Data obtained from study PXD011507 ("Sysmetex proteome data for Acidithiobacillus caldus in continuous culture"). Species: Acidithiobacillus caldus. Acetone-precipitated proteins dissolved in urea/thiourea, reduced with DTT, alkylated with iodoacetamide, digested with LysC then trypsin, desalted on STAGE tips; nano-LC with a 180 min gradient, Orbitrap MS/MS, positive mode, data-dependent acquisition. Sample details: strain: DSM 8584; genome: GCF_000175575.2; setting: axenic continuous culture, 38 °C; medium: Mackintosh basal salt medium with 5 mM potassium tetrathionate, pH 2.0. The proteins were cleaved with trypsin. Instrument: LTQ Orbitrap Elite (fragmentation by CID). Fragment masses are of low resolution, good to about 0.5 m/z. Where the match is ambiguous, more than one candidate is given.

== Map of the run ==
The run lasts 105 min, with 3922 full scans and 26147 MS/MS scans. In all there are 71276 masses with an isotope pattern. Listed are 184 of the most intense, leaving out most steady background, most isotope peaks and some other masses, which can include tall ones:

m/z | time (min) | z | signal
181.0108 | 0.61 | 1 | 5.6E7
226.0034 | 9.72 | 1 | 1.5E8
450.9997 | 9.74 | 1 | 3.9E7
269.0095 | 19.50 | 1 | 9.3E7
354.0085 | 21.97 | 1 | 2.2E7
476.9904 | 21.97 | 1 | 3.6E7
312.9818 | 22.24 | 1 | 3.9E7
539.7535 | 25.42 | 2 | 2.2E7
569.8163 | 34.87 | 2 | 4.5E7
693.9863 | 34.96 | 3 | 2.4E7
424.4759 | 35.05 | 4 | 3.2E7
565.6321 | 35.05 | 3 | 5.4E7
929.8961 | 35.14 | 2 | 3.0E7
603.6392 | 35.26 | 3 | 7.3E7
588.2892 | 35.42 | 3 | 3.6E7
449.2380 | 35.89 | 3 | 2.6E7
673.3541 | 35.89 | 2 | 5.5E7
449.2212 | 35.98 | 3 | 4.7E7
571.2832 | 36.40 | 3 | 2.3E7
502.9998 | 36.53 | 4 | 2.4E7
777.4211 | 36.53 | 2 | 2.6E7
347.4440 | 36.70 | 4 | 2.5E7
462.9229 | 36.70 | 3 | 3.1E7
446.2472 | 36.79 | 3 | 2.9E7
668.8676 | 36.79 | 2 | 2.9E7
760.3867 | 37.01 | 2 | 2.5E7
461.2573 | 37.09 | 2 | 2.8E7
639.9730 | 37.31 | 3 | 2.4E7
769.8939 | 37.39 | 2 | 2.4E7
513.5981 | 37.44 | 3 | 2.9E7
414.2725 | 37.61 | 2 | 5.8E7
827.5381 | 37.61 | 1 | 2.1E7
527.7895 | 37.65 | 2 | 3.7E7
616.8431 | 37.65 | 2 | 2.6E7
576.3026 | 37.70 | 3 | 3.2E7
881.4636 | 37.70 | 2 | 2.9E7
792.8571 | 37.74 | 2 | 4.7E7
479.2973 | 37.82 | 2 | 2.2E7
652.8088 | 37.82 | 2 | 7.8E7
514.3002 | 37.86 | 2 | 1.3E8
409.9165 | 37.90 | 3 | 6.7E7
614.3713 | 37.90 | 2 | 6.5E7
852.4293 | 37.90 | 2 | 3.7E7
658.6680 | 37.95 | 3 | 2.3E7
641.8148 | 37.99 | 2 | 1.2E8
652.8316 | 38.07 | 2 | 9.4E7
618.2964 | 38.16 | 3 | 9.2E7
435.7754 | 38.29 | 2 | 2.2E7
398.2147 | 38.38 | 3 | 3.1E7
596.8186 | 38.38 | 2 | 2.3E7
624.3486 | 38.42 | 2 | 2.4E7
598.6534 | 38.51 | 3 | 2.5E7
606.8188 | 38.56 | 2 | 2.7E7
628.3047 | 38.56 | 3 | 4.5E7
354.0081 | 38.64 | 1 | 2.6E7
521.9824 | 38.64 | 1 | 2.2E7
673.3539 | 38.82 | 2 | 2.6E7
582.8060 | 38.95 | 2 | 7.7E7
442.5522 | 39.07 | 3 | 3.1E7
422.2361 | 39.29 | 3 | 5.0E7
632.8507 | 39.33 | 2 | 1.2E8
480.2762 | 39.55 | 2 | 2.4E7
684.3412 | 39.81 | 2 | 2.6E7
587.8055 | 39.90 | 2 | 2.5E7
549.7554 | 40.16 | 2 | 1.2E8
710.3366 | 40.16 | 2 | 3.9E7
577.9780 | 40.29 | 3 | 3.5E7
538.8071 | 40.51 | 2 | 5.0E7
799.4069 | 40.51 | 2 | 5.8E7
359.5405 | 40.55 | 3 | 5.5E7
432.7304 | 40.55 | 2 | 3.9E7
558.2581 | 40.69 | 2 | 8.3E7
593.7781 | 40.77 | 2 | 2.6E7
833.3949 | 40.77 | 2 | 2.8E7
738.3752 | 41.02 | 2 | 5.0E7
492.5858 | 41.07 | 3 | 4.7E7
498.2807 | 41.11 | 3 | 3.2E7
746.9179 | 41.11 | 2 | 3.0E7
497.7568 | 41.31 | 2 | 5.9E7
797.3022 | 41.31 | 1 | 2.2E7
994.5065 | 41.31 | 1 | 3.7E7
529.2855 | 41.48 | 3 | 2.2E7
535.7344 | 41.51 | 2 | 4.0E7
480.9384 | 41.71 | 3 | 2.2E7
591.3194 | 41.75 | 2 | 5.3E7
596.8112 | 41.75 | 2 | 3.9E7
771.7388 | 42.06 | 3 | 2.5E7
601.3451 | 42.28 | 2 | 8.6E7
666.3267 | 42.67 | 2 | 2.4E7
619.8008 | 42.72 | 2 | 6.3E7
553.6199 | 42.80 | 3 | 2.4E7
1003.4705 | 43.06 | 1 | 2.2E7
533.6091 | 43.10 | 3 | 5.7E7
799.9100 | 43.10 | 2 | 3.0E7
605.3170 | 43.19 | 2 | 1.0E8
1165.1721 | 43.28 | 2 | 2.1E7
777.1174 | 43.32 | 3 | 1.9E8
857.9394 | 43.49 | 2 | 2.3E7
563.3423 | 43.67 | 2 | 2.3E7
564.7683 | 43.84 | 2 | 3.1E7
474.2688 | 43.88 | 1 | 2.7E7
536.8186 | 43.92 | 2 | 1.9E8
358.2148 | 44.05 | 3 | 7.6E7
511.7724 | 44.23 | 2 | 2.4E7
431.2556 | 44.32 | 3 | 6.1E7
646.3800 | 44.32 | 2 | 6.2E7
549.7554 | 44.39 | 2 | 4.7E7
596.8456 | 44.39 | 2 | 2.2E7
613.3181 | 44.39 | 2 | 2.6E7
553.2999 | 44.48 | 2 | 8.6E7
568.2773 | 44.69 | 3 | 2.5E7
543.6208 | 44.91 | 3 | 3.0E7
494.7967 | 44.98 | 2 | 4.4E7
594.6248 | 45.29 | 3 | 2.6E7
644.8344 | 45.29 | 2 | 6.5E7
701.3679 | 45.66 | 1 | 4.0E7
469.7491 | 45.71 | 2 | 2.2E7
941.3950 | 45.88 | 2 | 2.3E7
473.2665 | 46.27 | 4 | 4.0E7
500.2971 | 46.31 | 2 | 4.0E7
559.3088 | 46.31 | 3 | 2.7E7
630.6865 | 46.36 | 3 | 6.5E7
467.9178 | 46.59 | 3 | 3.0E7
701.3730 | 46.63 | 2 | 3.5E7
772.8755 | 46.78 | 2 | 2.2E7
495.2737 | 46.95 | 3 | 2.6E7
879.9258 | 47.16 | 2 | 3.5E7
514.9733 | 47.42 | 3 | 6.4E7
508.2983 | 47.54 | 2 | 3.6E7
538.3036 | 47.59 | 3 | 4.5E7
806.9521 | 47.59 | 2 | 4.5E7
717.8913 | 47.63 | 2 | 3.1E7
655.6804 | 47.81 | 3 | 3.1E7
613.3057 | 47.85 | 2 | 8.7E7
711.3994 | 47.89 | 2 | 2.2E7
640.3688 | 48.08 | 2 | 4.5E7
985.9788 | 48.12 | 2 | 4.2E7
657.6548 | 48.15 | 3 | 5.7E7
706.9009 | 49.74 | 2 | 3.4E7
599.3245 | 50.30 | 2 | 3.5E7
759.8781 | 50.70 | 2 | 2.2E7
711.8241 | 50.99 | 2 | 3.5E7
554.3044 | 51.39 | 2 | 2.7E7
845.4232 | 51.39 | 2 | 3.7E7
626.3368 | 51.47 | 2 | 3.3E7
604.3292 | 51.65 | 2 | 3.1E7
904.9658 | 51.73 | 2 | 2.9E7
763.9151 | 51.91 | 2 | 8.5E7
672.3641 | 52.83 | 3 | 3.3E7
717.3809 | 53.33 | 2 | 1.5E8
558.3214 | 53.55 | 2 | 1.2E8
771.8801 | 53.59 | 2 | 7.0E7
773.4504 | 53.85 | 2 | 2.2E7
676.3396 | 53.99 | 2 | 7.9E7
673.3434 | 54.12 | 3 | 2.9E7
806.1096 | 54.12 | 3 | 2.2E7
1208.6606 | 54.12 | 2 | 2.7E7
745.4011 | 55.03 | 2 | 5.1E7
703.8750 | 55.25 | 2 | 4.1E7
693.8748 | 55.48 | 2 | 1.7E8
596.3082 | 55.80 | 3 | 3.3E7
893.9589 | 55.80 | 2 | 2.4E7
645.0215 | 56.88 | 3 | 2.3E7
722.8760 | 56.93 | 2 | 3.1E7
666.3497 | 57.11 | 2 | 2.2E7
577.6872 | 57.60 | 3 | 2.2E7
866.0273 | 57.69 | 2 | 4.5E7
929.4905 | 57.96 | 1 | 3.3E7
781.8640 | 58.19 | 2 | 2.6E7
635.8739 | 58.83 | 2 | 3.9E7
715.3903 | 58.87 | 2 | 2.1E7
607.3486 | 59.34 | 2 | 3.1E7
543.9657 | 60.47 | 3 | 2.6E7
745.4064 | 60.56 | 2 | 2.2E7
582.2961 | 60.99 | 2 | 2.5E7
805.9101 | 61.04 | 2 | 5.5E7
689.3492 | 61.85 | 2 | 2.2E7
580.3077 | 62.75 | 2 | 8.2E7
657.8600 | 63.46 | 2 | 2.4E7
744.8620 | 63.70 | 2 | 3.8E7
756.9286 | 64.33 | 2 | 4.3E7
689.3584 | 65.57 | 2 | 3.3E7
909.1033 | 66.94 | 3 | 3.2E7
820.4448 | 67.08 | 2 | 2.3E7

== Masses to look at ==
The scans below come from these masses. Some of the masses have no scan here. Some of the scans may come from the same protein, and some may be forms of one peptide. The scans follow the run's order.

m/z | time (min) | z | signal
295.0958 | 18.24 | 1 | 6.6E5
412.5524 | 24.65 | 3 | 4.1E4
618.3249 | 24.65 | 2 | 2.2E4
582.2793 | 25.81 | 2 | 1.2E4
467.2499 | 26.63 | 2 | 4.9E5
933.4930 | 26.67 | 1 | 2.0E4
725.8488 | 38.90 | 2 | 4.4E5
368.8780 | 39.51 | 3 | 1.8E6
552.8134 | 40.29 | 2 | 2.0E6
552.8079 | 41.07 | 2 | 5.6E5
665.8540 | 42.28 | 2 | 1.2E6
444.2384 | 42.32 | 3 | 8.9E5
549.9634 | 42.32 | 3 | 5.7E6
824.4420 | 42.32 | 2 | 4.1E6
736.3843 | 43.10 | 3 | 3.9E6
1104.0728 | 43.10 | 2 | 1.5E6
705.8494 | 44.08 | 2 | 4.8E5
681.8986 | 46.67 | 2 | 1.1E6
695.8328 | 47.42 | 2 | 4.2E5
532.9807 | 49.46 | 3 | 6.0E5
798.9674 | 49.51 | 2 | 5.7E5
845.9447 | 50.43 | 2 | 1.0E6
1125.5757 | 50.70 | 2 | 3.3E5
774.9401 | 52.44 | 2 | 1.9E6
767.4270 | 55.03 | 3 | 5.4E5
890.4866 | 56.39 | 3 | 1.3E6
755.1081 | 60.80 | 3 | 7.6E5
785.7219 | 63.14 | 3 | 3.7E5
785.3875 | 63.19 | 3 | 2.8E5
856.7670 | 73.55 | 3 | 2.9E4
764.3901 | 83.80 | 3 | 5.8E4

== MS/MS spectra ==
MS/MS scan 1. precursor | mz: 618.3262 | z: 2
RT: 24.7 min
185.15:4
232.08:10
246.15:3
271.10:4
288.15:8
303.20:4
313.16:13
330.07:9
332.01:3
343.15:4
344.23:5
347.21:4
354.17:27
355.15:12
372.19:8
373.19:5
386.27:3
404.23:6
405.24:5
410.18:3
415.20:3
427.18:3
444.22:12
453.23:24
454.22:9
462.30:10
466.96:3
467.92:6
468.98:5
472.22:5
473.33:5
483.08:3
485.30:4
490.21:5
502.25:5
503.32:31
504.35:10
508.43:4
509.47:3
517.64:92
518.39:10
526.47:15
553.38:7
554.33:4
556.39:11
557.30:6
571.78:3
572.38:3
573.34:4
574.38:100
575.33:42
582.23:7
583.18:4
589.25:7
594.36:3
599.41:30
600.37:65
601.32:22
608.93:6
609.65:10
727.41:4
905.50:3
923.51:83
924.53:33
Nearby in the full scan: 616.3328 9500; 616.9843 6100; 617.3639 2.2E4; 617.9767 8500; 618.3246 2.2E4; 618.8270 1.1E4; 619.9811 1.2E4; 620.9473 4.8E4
Call: AIQPVDEQAHK
Conf.: confident, 99%
Runners-up: none
From: DUF4168 domain-containing protein (BAE27_03805, A0A1E7YQ07)
Annotated peaks:
* 727.41 = y_6
* 923.51 = y_8 +PV
* 462.30 = y_8^2
* 526.47 = y_9^2 +Q
* 185.15 = b_2 +AI
* 313.16 = b_3 +Q
* 410.18 = b_4 +P
* 594.36 = y_5-18
* 905.50 = y_8-18
* 453.23 = y_8-18^2
* 609.65 = precursor-18^2
* 924.53 = y_8 13C

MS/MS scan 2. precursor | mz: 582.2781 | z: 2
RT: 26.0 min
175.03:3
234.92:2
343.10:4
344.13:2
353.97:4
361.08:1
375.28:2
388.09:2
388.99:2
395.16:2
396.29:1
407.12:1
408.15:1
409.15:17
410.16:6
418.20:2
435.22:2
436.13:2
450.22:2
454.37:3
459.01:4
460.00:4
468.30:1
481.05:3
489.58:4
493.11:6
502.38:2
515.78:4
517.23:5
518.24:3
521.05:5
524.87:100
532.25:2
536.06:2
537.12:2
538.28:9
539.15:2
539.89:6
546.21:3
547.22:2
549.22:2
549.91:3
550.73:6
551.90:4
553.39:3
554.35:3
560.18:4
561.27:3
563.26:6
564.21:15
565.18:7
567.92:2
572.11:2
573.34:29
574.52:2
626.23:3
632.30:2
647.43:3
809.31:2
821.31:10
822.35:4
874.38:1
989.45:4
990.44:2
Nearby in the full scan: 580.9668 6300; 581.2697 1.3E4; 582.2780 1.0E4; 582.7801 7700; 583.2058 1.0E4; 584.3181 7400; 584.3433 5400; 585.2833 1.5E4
Call: DARPGEFSER
Conf.: tentative, 60%
Runners-up: something unlisted (tentative, 40%)
From: tRNA uridine(34) 5-carboxymethylaminomethyl synthesis GTPase MnmE (BAE30_13940, A0A1E7YSR0), if the peptide is right
Annotated peaks:
* 175.03 = y_1 +R
* 538.28 = y_4 +FSE
* 821.31 = y_7 +PGE
* 524.87 = y_9^2 +AR
* 343.10 = b_3 +DAR
* 626.23 = b_6 +PGE
* 989.45 = b_9 +FSE
* 573.34 = precursor-18^2
* 539.15 = y_4 13C
* 822.35 = y_7 13C
* 990.44 = b_9 13C

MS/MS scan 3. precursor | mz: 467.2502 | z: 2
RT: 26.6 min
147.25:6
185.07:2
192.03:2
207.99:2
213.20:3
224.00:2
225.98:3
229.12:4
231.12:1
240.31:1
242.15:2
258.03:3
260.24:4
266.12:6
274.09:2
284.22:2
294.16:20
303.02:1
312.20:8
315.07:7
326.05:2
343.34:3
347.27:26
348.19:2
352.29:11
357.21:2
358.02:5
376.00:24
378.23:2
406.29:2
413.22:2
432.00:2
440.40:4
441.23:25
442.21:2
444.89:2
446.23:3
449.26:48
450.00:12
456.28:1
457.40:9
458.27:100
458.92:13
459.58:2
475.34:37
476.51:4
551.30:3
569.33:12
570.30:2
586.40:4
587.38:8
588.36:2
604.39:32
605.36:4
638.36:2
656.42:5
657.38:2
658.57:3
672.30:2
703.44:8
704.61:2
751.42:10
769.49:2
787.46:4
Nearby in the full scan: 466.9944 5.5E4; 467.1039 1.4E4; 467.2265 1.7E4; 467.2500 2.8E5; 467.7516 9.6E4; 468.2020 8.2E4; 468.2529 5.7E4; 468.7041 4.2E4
Call: ETVEQSLK
Conf.: confident, 99%
Runners-up: none
From: Iron-sulfur cluster carrier protein (BAE27_05605, A0A1E7YNX8)
Annotated peaks:
* 147.25 = y_1 +K
* 260.24 = y_2 +L
* 347.27 = y_3 +S
* 475.34 = y_4 +Q
* 604.39 = y_5 +E
* 703.44 = y_6 +V
* 352.29 = y_6^2
* 242.15 = y_2-18
* 457.40 = y_4-18
* 586.40 = y_5-18
* 213.20 = b_2-18
* 312.20 = b_3-18
* 441.23 = b_4-18
* 569.33 = b_5-18
* 656.42 = b_6-18
* 769.49 = b_7-18
* 458.27 = precursor-18^2
* 442.21 = b_4-18 13C
* 476.51 = y_4 13C
* 605.36 = y_5 13C
* 704.61 = y_6 13C

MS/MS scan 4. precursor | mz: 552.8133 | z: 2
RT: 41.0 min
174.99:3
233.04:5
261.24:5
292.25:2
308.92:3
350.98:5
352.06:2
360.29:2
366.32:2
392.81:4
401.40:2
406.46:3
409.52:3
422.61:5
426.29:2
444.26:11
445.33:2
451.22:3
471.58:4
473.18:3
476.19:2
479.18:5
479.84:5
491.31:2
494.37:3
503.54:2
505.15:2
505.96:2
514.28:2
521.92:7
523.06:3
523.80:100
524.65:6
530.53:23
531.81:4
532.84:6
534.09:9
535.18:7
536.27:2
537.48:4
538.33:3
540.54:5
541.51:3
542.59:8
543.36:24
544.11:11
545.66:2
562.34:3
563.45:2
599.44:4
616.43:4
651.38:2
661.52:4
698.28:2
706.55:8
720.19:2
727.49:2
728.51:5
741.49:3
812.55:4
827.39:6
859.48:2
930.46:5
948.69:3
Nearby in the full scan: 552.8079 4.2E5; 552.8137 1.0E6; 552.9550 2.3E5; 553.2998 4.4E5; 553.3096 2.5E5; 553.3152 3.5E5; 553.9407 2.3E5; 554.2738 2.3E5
Call: FLVEGDLRR
Conf.: fairly confident, 85%
Runners-up: something unlisted (doubtful, 15%)
From: Small ribosomal subunit protein uS13 (rpsM, A0A1E7YU52)
Annotated peaks:
* 174.99 = y_1 +R
* 444.26 = y_3 +LR
* 616.43 = y_5 +GD
* 261.24 = b_2 +FL
* 360.29 = b_3 +V
* 930.46 = b_8
* 426.29 = y_3-18
* 727.49 = y_6-18
* 544.11 = precursor-18^2
* 445.33 = y_3 13C

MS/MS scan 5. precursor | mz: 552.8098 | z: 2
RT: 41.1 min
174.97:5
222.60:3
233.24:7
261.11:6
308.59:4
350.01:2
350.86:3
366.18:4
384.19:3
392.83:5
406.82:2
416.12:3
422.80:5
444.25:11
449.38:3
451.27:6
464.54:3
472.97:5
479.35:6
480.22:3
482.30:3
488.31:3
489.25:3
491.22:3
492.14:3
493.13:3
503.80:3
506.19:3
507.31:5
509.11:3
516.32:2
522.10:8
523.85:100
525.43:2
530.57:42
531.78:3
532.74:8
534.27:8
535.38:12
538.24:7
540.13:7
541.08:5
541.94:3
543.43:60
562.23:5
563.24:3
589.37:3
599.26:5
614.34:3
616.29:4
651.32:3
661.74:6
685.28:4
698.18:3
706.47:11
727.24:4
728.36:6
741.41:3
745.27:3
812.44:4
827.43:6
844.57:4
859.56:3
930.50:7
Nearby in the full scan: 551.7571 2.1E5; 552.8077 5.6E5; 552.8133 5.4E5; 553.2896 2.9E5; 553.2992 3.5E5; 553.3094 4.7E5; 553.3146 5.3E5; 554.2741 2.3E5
The same precursor as scan 4 and at about the same time. Shared peaks include that scan's b_2, b_8, y_1, y_3 and y_5.
Call: FLVEGDLRR
Conf.: tentative, 60%
Runners-up: something unlisted (tentative, 40%)
From: Small ribosomal subunit protein uS13 (rpsM, A0A1E7YU52), if the peptide is right
Annotated peaks:
* 174.97 = y_1 +R
* 444.25 = y_3 +LR
* 616.29 = y_5 +GD
* 844.57 = y_7 +VE
* 261.11 = b_2 +FL
* 489.25 = b_4 +VE
* 930.50 = b_8
* 599.26 = y_5-17
* 728.36 = y_6-17
* 827.43 = y_7-17
* 233.24 = a_2
* 543.43 = precursor-18^2

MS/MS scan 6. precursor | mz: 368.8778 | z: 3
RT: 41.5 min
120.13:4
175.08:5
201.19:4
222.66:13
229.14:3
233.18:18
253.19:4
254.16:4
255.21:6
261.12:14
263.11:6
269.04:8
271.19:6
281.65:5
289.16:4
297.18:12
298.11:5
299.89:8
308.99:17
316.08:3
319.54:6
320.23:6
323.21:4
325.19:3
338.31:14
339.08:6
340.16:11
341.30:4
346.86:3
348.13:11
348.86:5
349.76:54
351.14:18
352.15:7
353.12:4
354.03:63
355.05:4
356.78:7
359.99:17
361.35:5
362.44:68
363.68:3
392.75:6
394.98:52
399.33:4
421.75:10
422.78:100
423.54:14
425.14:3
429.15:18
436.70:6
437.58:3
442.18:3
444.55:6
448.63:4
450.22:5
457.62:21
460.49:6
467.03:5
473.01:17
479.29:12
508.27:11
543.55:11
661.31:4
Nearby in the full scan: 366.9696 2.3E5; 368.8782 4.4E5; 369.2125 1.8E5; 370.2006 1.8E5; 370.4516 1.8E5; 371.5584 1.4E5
Call: FLVEGDLRR
Conf.: tentative, 60%
Runners-up: something unlisted (tentative, 40%)
From: Small ribosomal subunit protein uS13 (rpsM, A0A1E7YU52), if the peptide is right
Annotated peaks:
* 175.08 = y_1 +R
* 222.66 = y_3^2 +LR
* 308.99 = y_5^2 +GD
* 422.78 = y_7^2 +VE
* 479.29 = y_8^2 +L
* 261.12 = b_2 +FL
* 661.31 = b_6
* 233.18 = a_2

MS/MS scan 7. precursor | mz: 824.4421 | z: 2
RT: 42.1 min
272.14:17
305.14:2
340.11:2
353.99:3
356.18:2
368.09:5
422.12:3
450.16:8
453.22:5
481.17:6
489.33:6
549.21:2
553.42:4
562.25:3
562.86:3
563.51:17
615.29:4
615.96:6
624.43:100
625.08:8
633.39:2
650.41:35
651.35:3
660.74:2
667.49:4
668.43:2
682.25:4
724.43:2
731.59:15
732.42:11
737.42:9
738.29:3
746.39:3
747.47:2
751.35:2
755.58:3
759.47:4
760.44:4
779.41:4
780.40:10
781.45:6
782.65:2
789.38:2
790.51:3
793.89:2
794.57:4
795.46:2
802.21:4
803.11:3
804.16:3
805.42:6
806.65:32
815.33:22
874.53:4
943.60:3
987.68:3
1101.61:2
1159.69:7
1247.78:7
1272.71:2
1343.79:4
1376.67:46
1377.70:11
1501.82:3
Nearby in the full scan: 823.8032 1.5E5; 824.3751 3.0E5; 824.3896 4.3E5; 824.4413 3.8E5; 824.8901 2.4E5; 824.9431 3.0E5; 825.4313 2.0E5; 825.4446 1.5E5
Call: AITDPYLNRDLASAK
Conf.: confident, 99%
Runners-up: none
From: Iron-sulfur cluster carrier protein (BAE27_05605, A0A1E7YNX8)
Annotated peaks:
* 305.14 = y_3 +SAK
* 489.33 = y_5 +LA
* 760.44 = y_7 +RD
* 874.53 = y_8 +N
* 987.68 = y_9 +L
* 1247.78 = y_11 +PY
* 624.43 = y_11^2
* 1159.69 = b_10
* 1272.71 = b_11 +L
* 1343.79 = b_12 +A
* 1501.82 = b_14 +SA
* 633.39 = a_6
* 780.40 = y_14-18^2 or y_14-17^2
* 815.33 = precursor-18^2

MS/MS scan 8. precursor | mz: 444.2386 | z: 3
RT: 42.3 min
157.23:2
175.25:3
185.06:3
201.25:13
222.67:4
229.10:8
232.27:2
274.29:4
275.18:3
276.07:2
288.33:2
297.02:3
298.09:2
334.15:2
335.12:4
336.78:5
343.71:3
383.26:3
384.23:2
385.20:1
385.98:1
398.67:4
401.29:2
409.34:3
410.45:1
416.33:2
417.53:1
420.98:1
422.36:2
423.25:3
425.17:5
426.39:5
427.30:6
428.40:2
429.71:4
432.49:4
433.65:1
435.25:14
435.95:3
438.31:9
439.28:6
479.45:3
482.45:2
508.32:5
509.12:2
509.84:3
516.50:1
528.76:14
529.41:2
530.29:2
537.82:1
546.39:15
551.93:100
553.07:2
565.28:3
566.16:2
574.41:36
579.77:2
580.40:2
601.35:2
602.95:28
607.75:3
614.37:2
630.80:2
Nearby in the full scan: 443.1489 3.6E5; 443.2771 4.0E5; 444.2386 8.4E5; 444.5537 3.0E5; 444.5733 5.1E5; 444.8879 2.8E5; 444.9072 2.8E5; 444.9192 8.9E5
Call: DISEAELERIR
Conf.: confident, 99%
Runners-up: none
From: Small ribosomal subunit protein uS13 (rpsM, A0A1E7YU52)
Annotated peaks:
* 175.25 = y_1 +R
* 508.32 = y_8^2
* 551.93 = y_9^2 +S
* 229.10 = b_2 +DI
* 201.25 = a_2
* 438.31 = precursor-18^3

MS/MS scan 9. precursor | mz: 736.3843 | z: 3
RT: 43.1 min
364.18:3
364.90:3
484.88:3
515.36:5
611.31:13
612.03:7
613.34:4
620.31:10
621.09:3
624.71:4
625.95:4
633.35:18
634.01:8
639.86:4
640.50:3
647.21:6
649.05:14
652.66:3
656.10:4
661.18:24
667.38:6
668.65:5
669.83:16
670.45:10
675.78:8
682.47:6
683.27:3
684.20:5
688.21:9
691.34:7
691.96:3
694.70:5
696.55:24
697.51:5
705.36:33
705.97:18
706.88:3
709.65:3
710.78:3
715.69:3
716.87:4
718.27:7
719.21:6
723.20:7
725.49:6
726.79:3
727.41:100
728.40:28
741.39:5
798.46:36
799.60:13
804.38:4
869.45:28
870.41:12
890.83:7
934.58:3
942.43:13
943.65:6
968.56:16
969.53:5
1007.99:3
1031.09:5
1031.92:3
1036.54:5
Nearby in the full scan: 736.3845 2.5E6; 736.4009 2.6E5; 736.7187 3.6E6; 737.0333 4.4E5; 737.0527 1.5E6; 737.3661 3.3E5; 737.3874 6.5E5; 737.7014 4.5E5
Call: IRDEADNGAPTVVAAPDSPLAK
Conf.: confident, 99%
Runners-up: none
From: Iron-sulfur cluster carrier protein (BAE27_05605, A0A1E7YNX8)
Annotated peaks:
* 515.36 = y_5
* 727.41 = y_7 +PD
* 798.46 = y_8 +A
* 869.45 = y_9 +A
* 968.56 = y_10 +V
* 633.35 = y_13^2 +PTV
* 942.43 = b_9
* 620.31 = b_12^2 +PTV
* 669.83 = b_13^2 +V
* 705.36 = b_14^2 +A
* 1031.09 = b_21^2
* 613.34 = y_6-17
* 611.31 = b_12-18^2
* 696.55 = b_14-18^2
* 728.40 = y_7 13C
* 799.60 = y_8 13C
* 870.41 = y_9 13C

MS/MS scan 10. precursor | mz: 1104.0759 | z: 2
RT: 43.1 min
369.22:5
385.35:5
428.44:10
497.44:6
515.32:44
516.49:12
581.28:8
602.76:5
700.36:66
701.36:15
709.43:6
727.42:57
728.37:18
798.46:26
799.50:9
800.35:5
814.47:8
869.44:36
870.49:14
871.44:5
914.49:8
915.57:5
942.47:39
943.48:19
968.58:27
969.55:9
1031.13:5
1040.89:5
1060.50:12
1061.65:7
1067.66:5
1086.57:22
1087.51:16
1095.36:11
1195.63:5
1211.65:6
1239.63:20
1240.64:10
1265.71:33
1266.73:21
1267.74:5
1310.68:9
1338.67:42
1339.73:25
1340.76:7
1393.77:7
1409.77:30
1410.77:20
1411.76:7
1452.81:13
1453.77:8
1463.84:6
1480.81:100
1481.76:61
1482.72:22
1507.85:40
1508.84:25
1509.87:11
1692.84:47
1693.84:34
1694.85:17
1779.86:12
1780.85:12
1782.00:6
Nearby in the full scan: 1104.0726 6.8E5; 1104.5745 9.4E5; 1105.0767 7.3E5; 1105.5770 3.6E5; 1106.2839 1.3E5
The same neutral mass as scan 9, at another charge and at about the same time. The peaks in common include that scan's b_9, b_21^2, y_5, y_7, y_8, y_9 and y_10.
Call: IRDEADNGAPTVVAAPDSPLAK
Conf.: confident, 99%
Runners-up: none
From: Iron-sulfur cluster carrier protein (BAE27_05605, A0A1E7YNX8)
Annotated peaks:
* 428.44 = y_4
* 515.32 = y_5 +S
* 727.42 = y_7 +PD
* 798.46 = y_8 +A
* 869.44 = y_9 +A
* 968.58 = y_10 +V
* 1067.66 = y_11 +V
* 1265.71 = y_13 +PT
* 1393.77 = y_15 +GA
* 1507.85 = y_16 +N
* 385.35 = b_3 +IRD
* 700.36 = b_6 +EAD
* 814.47 = b_7 +N
* 871.44 = b_8 +G
* 942.47 = b_9 +A
* 1239.63 = b_12 +PTV
* 1338.67 = b_13 +V
* 1409.77 = b_14 +A
* 1480.81 = b_15 +A
* 1692.84 = b_17 +PD
* 1779.86 = b_18 +S
* 1031.13 = b_21^2 +PLA
* 709.43 = y_7-18
* 1463.84 = b_15-17
* 914.49 = a_9
* 1211.65 = a_12
* 1310.68 = a_13
* 1452.81 = a_15
* 1095.36 = precursor-18^2
* 516.49 = y_5 13C
* 701.36 = b_6 13C
* 728.37 = y_7 13C
* 799.50 = y_8 13C
* 870.49 = y_9 13C
* 943.48 = b_9 13C
* 1240.64 = b_12 13C
* 1266.73 = y_13 13C
* 1339.73 = b_13 13C
* 1410.77 = b_14 13C
* 1481.76 = b_15 13C
* 1508.84 = y_16 13C
* 1780.85 = b_18 13C

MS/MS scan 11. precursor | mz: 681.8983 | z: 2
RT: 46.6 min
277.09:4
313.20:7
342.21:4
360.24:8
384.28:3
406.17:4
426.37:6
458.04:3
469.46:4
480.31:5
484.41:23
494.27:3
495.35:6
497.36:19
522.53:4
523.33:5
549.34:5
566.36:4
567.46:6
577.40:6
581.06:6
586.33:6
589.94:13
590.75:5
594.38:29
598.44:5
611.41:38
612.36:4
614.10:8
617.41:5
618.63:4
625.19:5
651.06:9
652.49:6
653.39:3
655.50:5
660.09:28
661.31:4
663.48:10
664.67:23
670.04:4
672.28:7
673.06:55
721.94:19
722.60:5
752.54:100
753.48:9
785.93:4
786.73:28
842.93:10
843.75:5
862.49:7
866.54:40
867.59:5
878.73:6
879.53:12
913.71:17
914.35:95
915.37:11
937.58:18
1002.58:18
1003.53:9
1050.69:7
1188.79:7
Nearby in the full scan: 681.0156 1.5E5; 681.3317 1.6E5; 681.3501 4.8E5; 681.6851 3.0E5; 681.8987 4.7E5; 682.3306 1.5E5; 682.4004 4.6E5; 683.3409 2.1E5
Call: LAQLANPGNPLVR
Conf.: confident, 99%
Runners-up: none
From: histidine kinase (BAE30_06925, A0A1E7YWX0)
Annotated peaks:
* 484.41 = y_4
* 598.44 = y_5 +N
* 655.50 = y_6 +G
* 752.54 = y_7 +P
* 866.54 = y_8 +N
* 937.58 = y_9 +A
* 1050.69 = y_10 +L
* 589.94 = y_11^2 +Q
* 313.20 = b_3 +LAQ
* 426.37 = b_4 +L
* 497.36 = b_5 +A
* 611.41 = b_6 +N
* 879.53 = b_9 +PGN
* 1188.79 = b_12 +PLV
* 480.31 = b_5-17
* 594.38 = b_6-17
* 862.49 = b_9-17
* 673.06 = precursor-18^2
* 612.36 = b_6 13C
* 753.48 = y_7 13C
* 867.59 = y_8 13C

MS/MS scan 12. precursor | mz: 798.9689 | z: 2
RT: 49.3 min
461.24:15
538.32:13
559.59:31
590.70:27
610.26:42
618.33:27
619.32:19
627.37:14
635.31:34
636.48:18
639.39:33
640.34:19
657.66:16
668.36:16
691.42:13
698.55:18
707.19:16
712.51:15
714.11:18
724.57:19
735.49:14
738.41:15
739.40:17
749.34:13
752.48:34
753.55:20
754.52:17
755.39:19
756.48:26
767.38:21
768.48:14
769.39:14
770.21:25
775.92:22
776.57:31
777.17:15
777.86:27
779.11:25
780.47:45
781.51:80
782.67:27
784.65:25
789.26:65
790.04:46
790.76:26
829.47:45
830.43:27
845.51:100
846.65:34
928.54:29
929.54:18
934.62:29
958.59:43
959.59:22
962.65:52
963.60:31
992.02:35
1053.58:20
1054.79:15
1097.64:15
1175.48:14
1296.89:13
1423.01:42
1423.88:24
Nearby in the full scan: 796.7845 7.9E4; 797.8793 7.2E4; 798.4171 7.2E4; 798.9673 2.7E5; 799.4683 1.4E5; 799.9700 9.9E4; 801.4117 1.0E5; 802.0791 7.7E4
Call: ALVAQRLPLPAYER
Conf.: confident, 99%
Runners-up: none
From: Glycine--tRNA ligase alpha subunit (glyQ, A0A1E7YKP9)
Annotated peaks:
* 538.32 = y_4
* 635.31 = y_5 +P
* 845.51 = y_7 +PL
* 958.59 = y_8 +L
* 657.66 = y_11^2 +AQR
* 707.19 = y_12^2 +V
* 639.39 = b_6
* 752.48 = b_7 +L
* 962.65 = b_9 +PL
* 618.33 = y_5-17
* 1097.64 = y_9-17
* 735.49 = b_7-17
* 934.62 = a_9
* 636.48 = y_5 13C
* 753.55 = b_7 13C
* 846.65 = y_7 13C
* 959.59 = y_8 13C
* 963.60 = b_9 13C

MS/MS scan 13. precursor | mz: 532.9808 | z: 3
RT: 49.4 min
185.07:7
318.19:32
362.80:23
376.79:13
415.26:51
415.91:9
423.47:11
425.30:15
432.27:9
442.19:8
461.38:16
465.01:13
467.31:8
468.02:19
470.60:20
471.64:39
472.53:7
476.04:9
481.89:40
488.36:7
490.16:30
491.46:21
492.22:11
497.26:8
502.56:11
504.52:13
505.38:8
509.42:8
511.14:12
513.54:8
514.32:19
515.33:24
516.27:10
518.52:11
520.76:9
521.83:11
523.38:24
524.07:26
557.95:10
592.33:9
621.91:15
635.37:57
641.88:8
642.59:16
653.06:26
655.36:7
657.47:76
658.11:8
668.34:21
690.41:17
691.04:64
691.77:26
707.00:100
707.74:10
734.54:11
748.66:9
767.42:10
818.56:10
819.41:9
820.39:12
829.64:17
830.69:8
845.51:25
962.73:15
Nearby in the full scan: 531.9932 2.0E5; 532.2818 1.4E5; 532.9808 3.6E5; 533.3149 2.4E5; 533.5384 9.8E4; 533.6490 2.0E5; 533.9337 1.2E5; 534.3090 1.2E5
The same neutral mass as scan 12, at another charge and at about the same time. Recurring here: that scan's b_9, y_5, y_7, y_11^2 and y_12^2.
Call: ALVAQRLPLPAYER
Conf.: confident, 99%
Runners-up: none
From: Glycine--tRNA ligase alpha subunit (glyQ, A0A1E7YKP9)
Annotated peaks:
* 467.31 = y_3 +YER
* 635.37 = y_5 +PA
* 318.19 = y_5^2
* 845.51 = y_7 +PL
* 423.47 = y_7^2
* 557.95 = y_9^2 +RL
* 621.91 = y_10^2 +Q
* 415.26 = y_10^3
* 657.47 = y_11^2 +A
* 707.00 = y_12^2 +V
* 471.64 = y_12^3
* 185.07 = b_2 +AL
* 376.79 = b_7^2
* 425.30 = b_8^2 +P
* 962.73 = b_9 +L
* 481.89 = b_9^2

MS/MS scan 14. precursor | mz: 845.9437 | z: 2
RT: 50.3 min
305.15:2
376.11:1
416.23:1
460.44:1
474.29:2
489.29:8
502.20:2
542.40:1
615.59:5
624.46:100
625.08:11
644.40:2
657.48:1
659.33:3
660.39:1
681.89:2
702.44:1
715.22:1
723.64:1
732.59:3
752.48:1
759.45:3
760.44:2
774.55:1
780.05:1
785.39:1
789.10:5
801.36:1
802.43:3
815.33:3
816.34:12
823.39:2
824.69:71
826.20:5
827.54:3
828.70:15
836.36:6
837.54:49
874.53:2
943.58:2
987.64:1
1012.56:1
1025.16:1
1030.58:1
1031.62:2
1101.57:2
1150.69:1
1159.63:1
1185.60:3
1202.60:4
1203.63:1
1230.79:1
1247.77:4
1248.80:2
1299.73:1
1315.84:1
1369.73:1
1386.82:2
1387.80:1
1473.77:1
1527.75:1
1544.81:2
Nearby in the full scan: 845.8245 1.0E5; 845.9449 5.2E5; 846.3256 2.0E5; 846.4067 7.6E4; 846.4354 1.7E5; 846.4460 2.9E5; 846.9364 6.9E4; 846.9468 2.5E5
Compared with scan 7, the neutral mass is about 43.00 Da heavier. The peaks in common include scan 7's y_5, y_11 and y_11^2. Shifted by that mass: scan 7's b_10 to 1202.60, b_14 to 1544.81.
Call: (carb)-AITDPYLNRDLASAK
Conf.: fairly confident, 85%
Runners-up: something unlisted (doubtful, 15%)
From: Iron-sulfur cluster carrier protein (BAE27_05605, A0A1E7YNX8)
Annotated peaks:
* 489.29 = y_5
* 1247.77 = y_11
* 624.46 = y_11^2
* 732.59 = y_13^2 +TD
* 789.10 = y_14^2 +I
* 1202.60 = b_10
* 1473.77 = b_13 +LAS
* 1544.81 = b_14 +A
* 615.59 = y_11-18^2
* 1185.60 = b_10-17
* 1203.63 = b_10 13C
* 1248.80 = y_11 13C

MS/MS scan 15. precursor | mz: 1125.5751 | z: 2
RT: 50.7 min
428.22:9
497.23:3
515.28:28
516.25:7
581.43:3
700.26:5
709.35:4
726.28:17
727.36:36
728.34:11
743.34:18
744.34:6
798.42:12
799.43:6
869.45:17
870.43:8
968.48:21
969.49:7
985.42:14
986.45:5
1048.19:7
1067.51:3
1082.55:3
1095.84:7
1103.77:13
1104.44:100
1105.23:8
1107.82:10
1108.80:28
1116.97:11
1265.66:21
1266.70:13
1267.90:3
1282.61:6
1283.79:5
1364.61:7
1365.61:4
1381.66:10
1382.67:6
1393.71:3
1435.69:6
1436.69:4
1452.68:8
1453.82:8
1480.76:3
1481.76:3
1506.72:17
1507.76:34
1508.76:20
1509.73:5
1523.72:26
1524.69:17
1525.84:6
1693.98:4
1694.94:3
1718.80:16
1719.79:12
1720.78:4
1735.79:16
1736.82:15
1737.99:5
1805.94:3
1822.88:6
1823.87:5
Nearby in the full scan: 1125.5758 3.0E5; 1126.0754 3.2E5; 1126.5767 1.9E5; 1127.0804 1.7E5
Against scan 10, this peptide measures about 43.00 Da heavier. Shared peaks include scan 10's y_7, y_8, y_9, y_10, y_11, y_13, y_15 and y_16. Shifted by that mass: scan 10's b_6 to 743.34, b_9 to 985.42, b_12 to 1282.61, b_13 to 1381.66, b_14 to 1452.68.
Call: (carb)-IRDEADNGAPTVVAAPDSPLAK
Conf.: leaning, 80%
Runners-up: something unlisted (doubtful, 20%)
From: Iron-sulfur cluster carrier protein (BAE27_05605, A0A1E7YNX8), if the peptide is right
Annotated peaks:
* 515.28 = y_5
* 727.36 = y_7 +PD
* 798.42 = y_8 +A
* 869.45 = y_9 +A
* 968.48 = y_10 +V
* 1067.51 = y_11 +V
* 1265.66 = y_13 +PT
* 1393.71 = y_15 +GA
* 1507.76 = y_16 +N
* 1693.98 = y_18 +AD
* 743.34 = b_6
* 985.42 = b_9 +NGA
* 1082.55 = b_10 +P
* 1282.61 = b_12 +TV
* 1381.66 = b_13 +V
* 1452.68 = b_14 +A
* 1523.72 = b_15 +A
* 1735.79 = b_17 +PD
* 497.23 = y_5-18
* 709.35 = y_7-18
* 726.28 = b_6-17
* 1364.61 = b_13-17
* 1435.69 = b_14-17
* 1506.72 = b_15-17
* 1718.80 = b_17-17
* 428.22 = b_3 or y_4
* 516.25 = y_5 13C
* 728.34 = y_7 13C
* 744.34 = b_6 13C
* 799.43 = y_8 13C
* 870.43 = y_9 13C
* 986.45 = b_9 13C
* 1266.70 = y_13 13C
* 1283.79 = b_12 13C
* 1365.61 = b_13-17 13C
* 1382.67 = b_13 13C
* 1436.69 = b_14-17 13C
* 1453.82 = b_14 13C
* 1508.76 = y_16 13C
* 1524.69 = b_15 13C
* 1694.94 = y_18 13C
* 1719.79 = b_17-17 13C
* 1736.82 = b_17 13C

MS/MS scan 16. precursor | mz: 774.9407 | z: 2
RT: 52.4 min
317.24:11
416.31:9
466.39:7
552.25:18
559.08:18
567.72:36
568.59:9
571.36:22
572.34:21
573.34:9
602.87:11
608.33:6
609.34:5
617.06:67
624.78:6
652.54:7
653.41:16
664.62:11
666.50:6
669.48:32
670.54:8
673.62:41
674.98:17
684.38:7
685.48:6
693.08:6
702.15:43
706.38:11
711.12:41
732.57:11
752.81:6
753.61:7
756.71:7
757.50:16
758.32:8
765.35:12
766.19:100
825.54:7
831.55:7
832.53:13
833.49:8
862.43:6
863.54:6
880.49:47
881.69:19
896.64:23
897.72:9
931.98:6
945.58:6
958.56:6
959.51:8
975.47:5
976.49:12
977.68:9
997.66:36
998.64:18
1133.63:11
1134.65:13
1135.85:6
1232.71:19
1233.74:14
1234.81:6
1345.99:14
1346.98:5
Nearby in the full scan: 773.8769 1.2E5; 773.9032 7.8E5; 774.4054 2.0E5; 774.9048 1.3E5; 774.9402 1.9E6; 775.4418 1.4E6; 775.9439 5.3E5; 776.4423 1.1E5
Call: no reliable match

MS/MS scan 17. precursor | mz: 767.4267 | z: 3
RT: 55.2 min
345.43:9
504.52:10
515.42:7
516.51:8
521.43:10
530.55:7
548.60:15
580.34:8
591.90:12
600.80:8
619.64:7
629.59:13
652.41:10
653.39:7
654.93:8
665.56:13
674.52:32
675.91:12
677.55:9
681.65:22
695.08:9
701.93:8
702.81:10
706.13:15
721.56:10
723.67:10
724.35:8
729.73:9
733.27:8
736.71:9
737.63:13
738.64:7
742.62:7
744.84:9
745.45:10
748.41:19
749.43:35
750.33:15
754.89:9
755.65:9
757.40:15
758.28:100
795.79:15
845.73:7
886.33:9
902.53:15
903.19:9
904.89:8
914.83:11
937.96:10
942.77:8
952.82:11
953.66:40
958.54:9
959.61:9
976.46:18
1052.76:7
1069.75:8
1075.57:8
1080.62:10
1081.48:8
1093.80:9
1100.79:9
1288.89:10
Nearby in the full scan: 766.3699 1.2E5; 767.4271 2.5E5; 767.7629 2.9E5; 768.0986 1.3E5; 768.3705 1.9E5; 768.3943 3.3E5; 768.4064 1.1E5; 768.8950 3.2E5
Call: LALQAVDHSHKFPNIVIQNR
Conf.: confident, 99%
Runners-up: none
From: Iron-sulfur cluster carrier protein (BAE27_05605, A0A1E7YNX8)
Annotated peaks:
* 629.59 = y_5
* 742.62 = y_6 +I
* 953.66 = y_8 +PN
* 1100.79 = y_9 +F
* 795.79 = y_13^2
* 902.53 = y_15^2 +VD
* 937.96 = y_16^2 +A
* 600.80 = b_11^2
* 674.52 = b_12^2 +F
* 886.33 = b_16^2
* 942.77 = b_17^2 +I
* 591.90 = b_11-18^2

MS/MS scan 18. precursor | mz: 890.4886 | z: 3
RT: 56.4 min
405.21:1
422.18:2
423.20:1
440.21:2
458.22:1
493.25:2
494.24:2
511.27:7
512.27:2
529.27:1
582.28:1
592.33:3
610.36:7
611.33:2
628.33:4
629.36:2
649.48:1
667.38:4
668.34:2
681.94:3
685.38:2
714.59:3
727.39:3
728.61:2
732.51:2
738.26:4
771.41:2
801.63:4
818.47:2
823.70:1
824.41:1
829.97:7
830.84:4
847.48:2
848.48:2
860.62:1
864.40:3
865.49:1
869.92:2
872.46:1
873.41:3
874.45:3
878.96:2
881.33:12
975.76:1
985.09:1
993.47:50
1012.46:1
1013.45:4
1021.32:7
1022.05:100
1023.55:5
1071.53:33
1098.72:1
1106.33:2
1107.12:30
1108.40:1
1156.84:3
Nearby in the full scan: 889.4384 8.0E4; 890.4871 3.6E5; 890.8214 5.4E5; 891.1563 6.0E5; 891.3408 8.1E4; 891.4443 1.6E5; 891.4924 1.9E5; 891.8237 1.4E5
Call: SLGTVAVGPQTGPDNLAAGVHPTALVAR
Conf.: fairly confident, 90%
Runners-up: none
From: Cell surface antigen SLP5 (B7SV12)
Annotated peaks:
* 727.39 = y_7
* 864.40 = y_8 +H
* 801.63 = y_16^2
* 829.97 = y_17^2 +G
* 628.33 = b_7
* 610.36 = b_7-18
* 667.38 = b_8-18
* 993.47 = y_20^2 or b_11-18
* 1071.53 = y_22^2 or b_23^2
* 611.33 = b_7-18 13C
* 629.36 = b_7 13C
* 668.34 = b_8-18 13C
* 865.49 = y_8 13C

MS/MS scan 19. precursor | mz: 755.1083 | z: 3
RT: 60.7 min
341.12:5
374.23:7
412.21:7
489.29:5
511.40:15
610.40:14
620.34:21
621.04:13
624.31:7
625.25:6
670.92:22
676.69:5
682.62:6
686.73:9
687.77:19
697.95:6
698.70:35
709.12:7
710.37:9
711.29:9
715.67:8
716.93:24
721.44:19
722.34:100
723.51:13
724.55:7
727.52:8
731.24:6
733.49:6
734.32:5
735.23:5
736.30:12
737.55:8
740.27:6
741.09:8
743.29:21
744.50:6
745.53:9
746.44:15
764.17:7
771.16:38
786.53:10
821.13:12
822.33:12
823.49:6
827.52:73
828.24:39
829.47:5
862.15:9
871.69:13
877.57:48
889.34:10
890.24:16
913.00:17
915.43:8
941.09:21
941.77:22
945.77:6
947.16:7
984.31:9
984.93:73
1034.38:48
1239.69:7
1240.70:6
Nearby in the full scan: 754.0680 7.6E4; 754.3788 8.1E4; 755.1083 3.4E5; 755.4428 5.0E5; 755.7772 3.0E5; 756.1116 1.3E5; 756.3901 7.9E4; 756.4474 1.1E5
Call: VPVSGAVIVTTPQDIALLDARK
Conf.: confident, 99%
Runners-up: none
From: Iron-sulfur cluster carrier protein (BAE27_05605, A0A1E7YNX8)
Annotated peaks:
* 374.23 = y_3 +ARK
* 489.29 = y_4 +D
* 715.67 = y_6 +LL
* 786.53 = y_7 +A
* 1239.69 = y_11
* 620.34 = y_11^2
* 670.92 = y_12^2 +T
* 721.44 = y_13^2 +T
* 771.16 = y_14^2 +V
* 827.52 = y_15^2 +I
* 913.00 = y_17^2 +AV
* 941.09 = y_18^2 +G
* 984.93 = y_19^2 +S
* 1034.38 = y_20^2 +V
* 722.34 = y_21^3 +P
* 511.40 = b_6
* 610.40 = b_7 +V
* 945.77 = b_19^2
* 1240.70 = y_11 13C

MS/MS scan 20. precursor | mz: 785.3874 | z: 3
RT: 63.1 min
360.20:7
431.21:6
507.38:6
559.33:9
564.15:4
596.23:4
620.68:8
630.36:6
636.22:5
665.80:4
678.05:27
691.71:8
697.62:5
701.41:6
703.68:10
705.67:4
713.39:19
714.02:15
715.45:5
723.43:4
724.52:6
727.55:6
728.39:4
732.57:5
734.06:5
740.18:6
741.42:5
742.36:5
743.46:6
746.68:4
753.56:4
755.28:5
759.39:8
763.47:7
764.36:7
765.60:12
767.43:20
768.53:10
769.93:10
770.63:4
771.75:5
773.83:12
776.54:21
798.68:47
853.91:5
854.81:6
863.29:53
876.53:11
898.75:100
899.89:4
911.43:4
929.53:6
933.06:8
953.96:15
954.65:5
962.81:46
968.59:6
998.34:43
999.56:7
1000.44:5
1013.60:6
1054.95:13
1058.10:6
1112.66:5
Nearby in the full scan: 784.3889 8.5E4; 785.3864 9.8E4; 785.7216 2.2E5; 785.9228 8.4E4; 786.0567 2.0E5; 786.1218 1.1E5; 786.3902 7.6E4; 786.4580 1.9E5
Call: MDLAQAEGLADLIHAQSESQAR
Conf.: confident, 99%
Runners-up: none
From: tRNA uridine(34) 5-carboxymethylaminomethyl synthesis GTPase MnmE (BAE30_13940, A0A1E7YSR0)
Annotated peaks:
* 876.53 = y_8
* 1013.60 = y_9 +H
* 620.68 = y_11^2 +LI
* 678.05 = y_12^2 +D
* 713.39 = y_13^2 +A
* 769.93 = y_14^2 +L
* 798.68 = y_15^2 +G
* 863.29 = y_16^2 +E
* 898.75 = y_17^2 +A
* 962.81 = y_18^2 +Q
* 998.34 = y_19^2 +A
* 703.68 = y_20^3 +L
* 360.20 = b_3 +MDL
* 431.21 = b_4 +A
* 559.33 = b_5 +Q
* 630.36 = b_6 +A
* 759.39 = b_7 +E
* 929.53 = b_9 +GL
* 1054.95 = y_20^2 or b_20^2

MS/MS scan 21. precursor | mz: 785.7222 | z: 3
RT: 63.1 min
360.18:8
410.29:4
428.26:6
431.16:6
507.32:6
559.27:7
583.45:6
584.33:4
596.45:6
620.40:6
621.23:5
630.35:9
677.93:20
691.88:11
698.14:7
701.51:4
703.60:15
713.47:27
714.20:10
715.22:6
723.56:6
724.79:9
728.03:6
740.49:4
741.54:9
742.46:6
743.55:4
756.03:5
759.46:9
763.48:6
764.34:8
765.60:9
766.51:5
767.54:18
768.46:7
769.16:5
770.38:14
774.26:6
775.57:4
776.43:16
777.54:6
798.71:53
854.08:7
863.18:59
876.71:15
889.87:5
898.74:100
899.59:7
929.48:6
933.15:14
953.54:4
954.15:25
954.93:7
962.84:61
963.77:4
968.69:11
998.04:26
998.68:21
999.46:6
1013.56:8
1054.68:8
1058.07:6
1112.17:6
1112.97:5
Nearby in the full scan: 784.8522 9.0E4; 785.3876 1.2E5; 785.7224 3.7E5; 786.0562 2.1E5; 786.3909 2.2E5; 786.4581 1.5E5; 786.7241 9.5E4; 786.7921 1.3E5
Call: MDLAQAEGLADLIHAQSESQAR via the M+1 peak
Conf.: confident, 99%
Runners-up: none
From: tRNA uridine(34) 5-carboxymethylaminomethyl synthesis GTPase MnmE (BAE30_13940, A0A1E7YSR0)
Annotated peaks:
* 876.71 = y_8
* 1013.56 = y_9 +H
* 620.40 = y_11^2 +LI
* 677.93 = y_12^2 +D
* 713.47 = y_13^2 +A
* 770.38 = y_14^2 +L
* 798.71 = y_15^2 +G
* 863.18 = y_16^2 +E
* 898.74 = y_17^2 +A
* 962.84 = y_18^2 +Q
* 998.04 = y_19^2 +A
* 1054.68 = y_20^2 +L
* 703.60 = y_20^3
* 1112.17 = y_21^2 +D
* 360.18 = b_3 +MDL
* 431.16 = b_4 +A
* 559.27 = b_5 +Q
* 630.35 = b_6 +A
* 759.46 = b_7 +E
* 929.48 = b_9 +GL
* 775.57 = b_15^2
* 741.54 = b_7-18

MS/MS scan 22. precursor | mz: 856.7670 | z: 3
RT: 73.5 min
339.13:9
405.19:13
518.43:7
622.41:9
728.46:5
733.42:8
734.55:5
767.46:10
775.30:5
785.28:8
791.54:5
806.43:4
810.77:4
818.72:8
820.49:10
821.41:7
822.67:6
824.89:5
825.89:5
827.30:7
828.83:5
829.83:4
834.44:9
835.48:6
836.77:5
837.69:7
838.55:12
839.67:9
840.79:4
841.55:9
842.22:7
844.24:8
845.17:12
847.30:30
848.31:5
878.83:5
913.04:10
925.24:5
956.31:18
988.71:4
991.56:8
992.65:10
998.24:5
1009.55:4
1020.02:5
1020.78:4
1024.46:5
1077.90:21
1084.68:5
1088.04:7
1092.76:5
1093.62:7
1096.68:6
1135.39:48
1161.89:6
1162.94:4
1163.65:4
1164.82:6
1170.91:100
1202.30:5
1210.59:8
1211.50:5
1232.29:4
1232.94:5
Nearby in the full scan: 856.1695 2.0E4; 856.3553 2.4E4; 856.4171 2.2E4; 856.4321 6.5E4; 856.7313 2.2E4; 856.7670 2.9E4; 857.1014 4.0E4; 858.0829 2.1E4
Call: NLADDQSLAATAEEFRLSEAFLR via the M+1 peak
Conf.: fairly confident, 85%
Runners-up: something unlisted (doubtful, 15%)
From: Magnesium transporter (BAE30_14330, A0A1E7YSL1)
Annotated peaks:
* 991.56 = y_8
* 785.28 = y_13^2
* 820.49 = y_14^2 +A
* 956.31 = y_17^2 +SLA
* 1020.02 = y_18^2 +Q
* 1077.90 = y_19^2 +D
* 1135.39 = y_20^2 +D
* 1170.91 = y_21^2 +A
* 818.72 = y_22^3 +L

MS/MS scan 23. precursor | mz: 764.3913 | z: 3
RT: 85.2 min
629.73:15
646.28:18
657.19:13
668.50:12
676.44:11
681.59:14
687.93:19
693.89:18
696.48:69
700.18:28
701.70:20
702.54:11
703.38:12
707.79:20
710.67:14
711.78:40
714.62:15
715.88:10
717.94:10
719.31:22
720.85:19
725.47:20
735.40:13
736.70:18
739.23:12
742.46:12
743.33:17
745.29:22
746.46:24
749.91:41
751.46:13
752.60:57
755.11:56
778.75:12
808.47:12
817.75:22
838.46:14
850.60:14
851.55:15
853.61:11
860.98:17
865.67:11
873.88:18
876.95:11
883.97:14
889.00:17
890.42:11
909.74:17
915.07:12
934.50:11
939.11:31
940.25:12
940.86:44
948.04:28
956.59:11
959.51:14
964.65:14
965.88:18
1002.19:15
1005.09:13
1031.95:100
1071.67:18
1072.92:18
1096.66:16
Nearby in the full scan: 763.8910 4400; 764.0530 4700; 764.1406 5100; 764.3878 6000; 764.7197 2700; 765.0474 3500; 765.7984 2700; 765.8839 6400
Call: unidentified

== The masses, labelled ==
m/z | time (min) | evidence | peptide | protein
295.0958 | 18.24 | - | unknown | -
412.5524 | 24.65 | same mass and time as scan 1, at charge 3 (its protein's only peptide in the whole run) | AIQPVDEQAHK | DUF4168 domain-containing protein (A0A1E7YQ07) (rests on one peptide)
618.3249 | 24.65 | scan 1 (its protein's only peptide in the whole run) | AIQPVDEQAHK | DUF4168 domain-containing protein (A0A1E7YQ07) (rests on one peptide)
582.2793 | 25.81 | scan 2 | DARPGEFSER (uncertain) | tRNA uridine(34) 5-carboxymethylaminomethyl synthesis GTPase MnmE (A0A1E7YSR0), if the peptide is right
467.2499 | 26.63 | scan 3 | ETVEQSLK | Iron-sulfur cluster carrier protein (A0A1E7YNX8)
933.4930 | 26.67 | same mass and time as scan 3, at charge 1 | ETVEQSLK | Iron-sulfur cluster carrier protein (A0A1E7YNX8)
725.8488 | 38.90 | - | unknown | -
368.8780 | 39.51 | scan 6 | FLVEGDLRR (uncertain) | rpsM, if the peptide is right
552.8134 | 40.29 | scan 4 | FLVEGDLRR | rpsM
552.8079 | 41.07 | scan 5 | FLVEGDLRR (uncertain) | rpsM, if the peptide is right
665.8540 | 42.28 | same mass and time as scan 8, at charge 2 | DISEAELERIR | rpsM
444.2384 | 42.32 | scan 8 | DISEAELERIR | rpsM
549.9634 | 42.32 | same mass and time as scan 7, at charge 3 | AITDPYLNRDLASAK | Iron-sulfur cluster carrier protein (A0A1E7YNX8)
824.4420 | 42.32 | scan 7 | AITDPYLNRDLASAK | Iron-sulfur cluster carrier protein (A0A1E7YNX8)
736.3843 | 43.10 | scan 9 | IRDEADNGAPTVVAAPDSPLAK | Iron-sulfur cluster carrier protein (A0A1E7YNX8)
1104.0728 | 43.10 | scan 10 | IRDEADNGAPTVVAAPDSPLAK | Iron-sulfur cluster carrier protein (A0A1E7YNX8)
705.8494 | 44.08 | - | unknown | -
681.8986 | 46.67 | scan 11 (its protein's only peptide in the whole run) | LAQLANPGNPLVR | histidine kinase (A0A1E7YWX0) (rests on one peptide)
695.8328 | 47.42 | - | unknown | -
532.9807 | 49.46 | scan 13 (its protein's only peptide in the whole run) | ALVAQRLPLPAYER | glyQ (rests on one peptide)
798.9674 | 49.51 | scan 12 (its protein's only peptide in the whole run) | ALVAQRLPLPAYER | glyQ (rests on one peptide)
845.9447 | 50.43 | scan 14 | (carb)-AITDPYLNRDLASAK | Iron-sulfur cluster carrier protein (A0A1E7YNX8)
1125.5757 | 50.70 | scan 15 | (carb)-IRDEADNGAPTVVAAPDSPLAK (uncertain) | Iron-sulfur cluster carrier protein (A0A1E7YNX8), if the peptide is right
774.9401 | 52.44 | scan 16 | unknown | -
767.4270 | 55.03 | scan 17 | LALQAVDHSHKFPNIVIQNR | Iron-sulfur cluster carrier protein (A0A1E7YNX8)
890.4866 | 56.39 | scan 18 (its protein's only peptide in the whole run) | SLGTVAVGPQTGPDNLAAGVHPTALVAR | Cell surface antigen SLP5 (B7SV12) (rests on one peptide)
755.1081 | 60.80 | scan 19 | VPVSGAVIVTTPQDIALLDARK | Iron-sulfur cluster carrier protein (A0A1E7YNX8)
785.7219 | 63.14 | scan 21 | MDLAQAEGLADLIHAQSESQAR via the M+1 peak | tRNA uridine(34) 5-carboxymethylaminomethyl synthesis GTPase MnmE (A0A1E7YSR0)
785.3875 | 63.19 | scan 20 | MDLAQAEGLADLIHAQSESQAR | tRNA uridine(34) 5-carboxymethylaminomethyl synthesis GTPase MnmE (A0A1E7YSR0)
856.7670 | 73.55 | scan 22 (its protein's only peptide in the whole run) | NLADDQSLAATAEEFRLSEAFLR via the M+1 peak | Magnesium transporter (A0A1E7YSL1) (rests on one peptide)
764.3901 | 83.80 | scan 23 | unknown | -

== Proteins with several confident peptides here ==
- Scans 3, 7, 9, 10, 14, 17 and 19: 5 peptides of Iron-sulfur cluster carrier protein (BAE27_05605, A0A1E7YNX8). These scans cover residues 7-29, 224-245, 305-326 and 339-358 of its 358 residues. Scan 15 may belong here too.
- Scans 4 and 8: 2 peptides of Small ribosomal subunit protein uS13 (rpsM, A0A1E7YU52). These scans cover residues 47-57 and 63-71 of its 118 residues. Scans 5 and 6 may belong here too.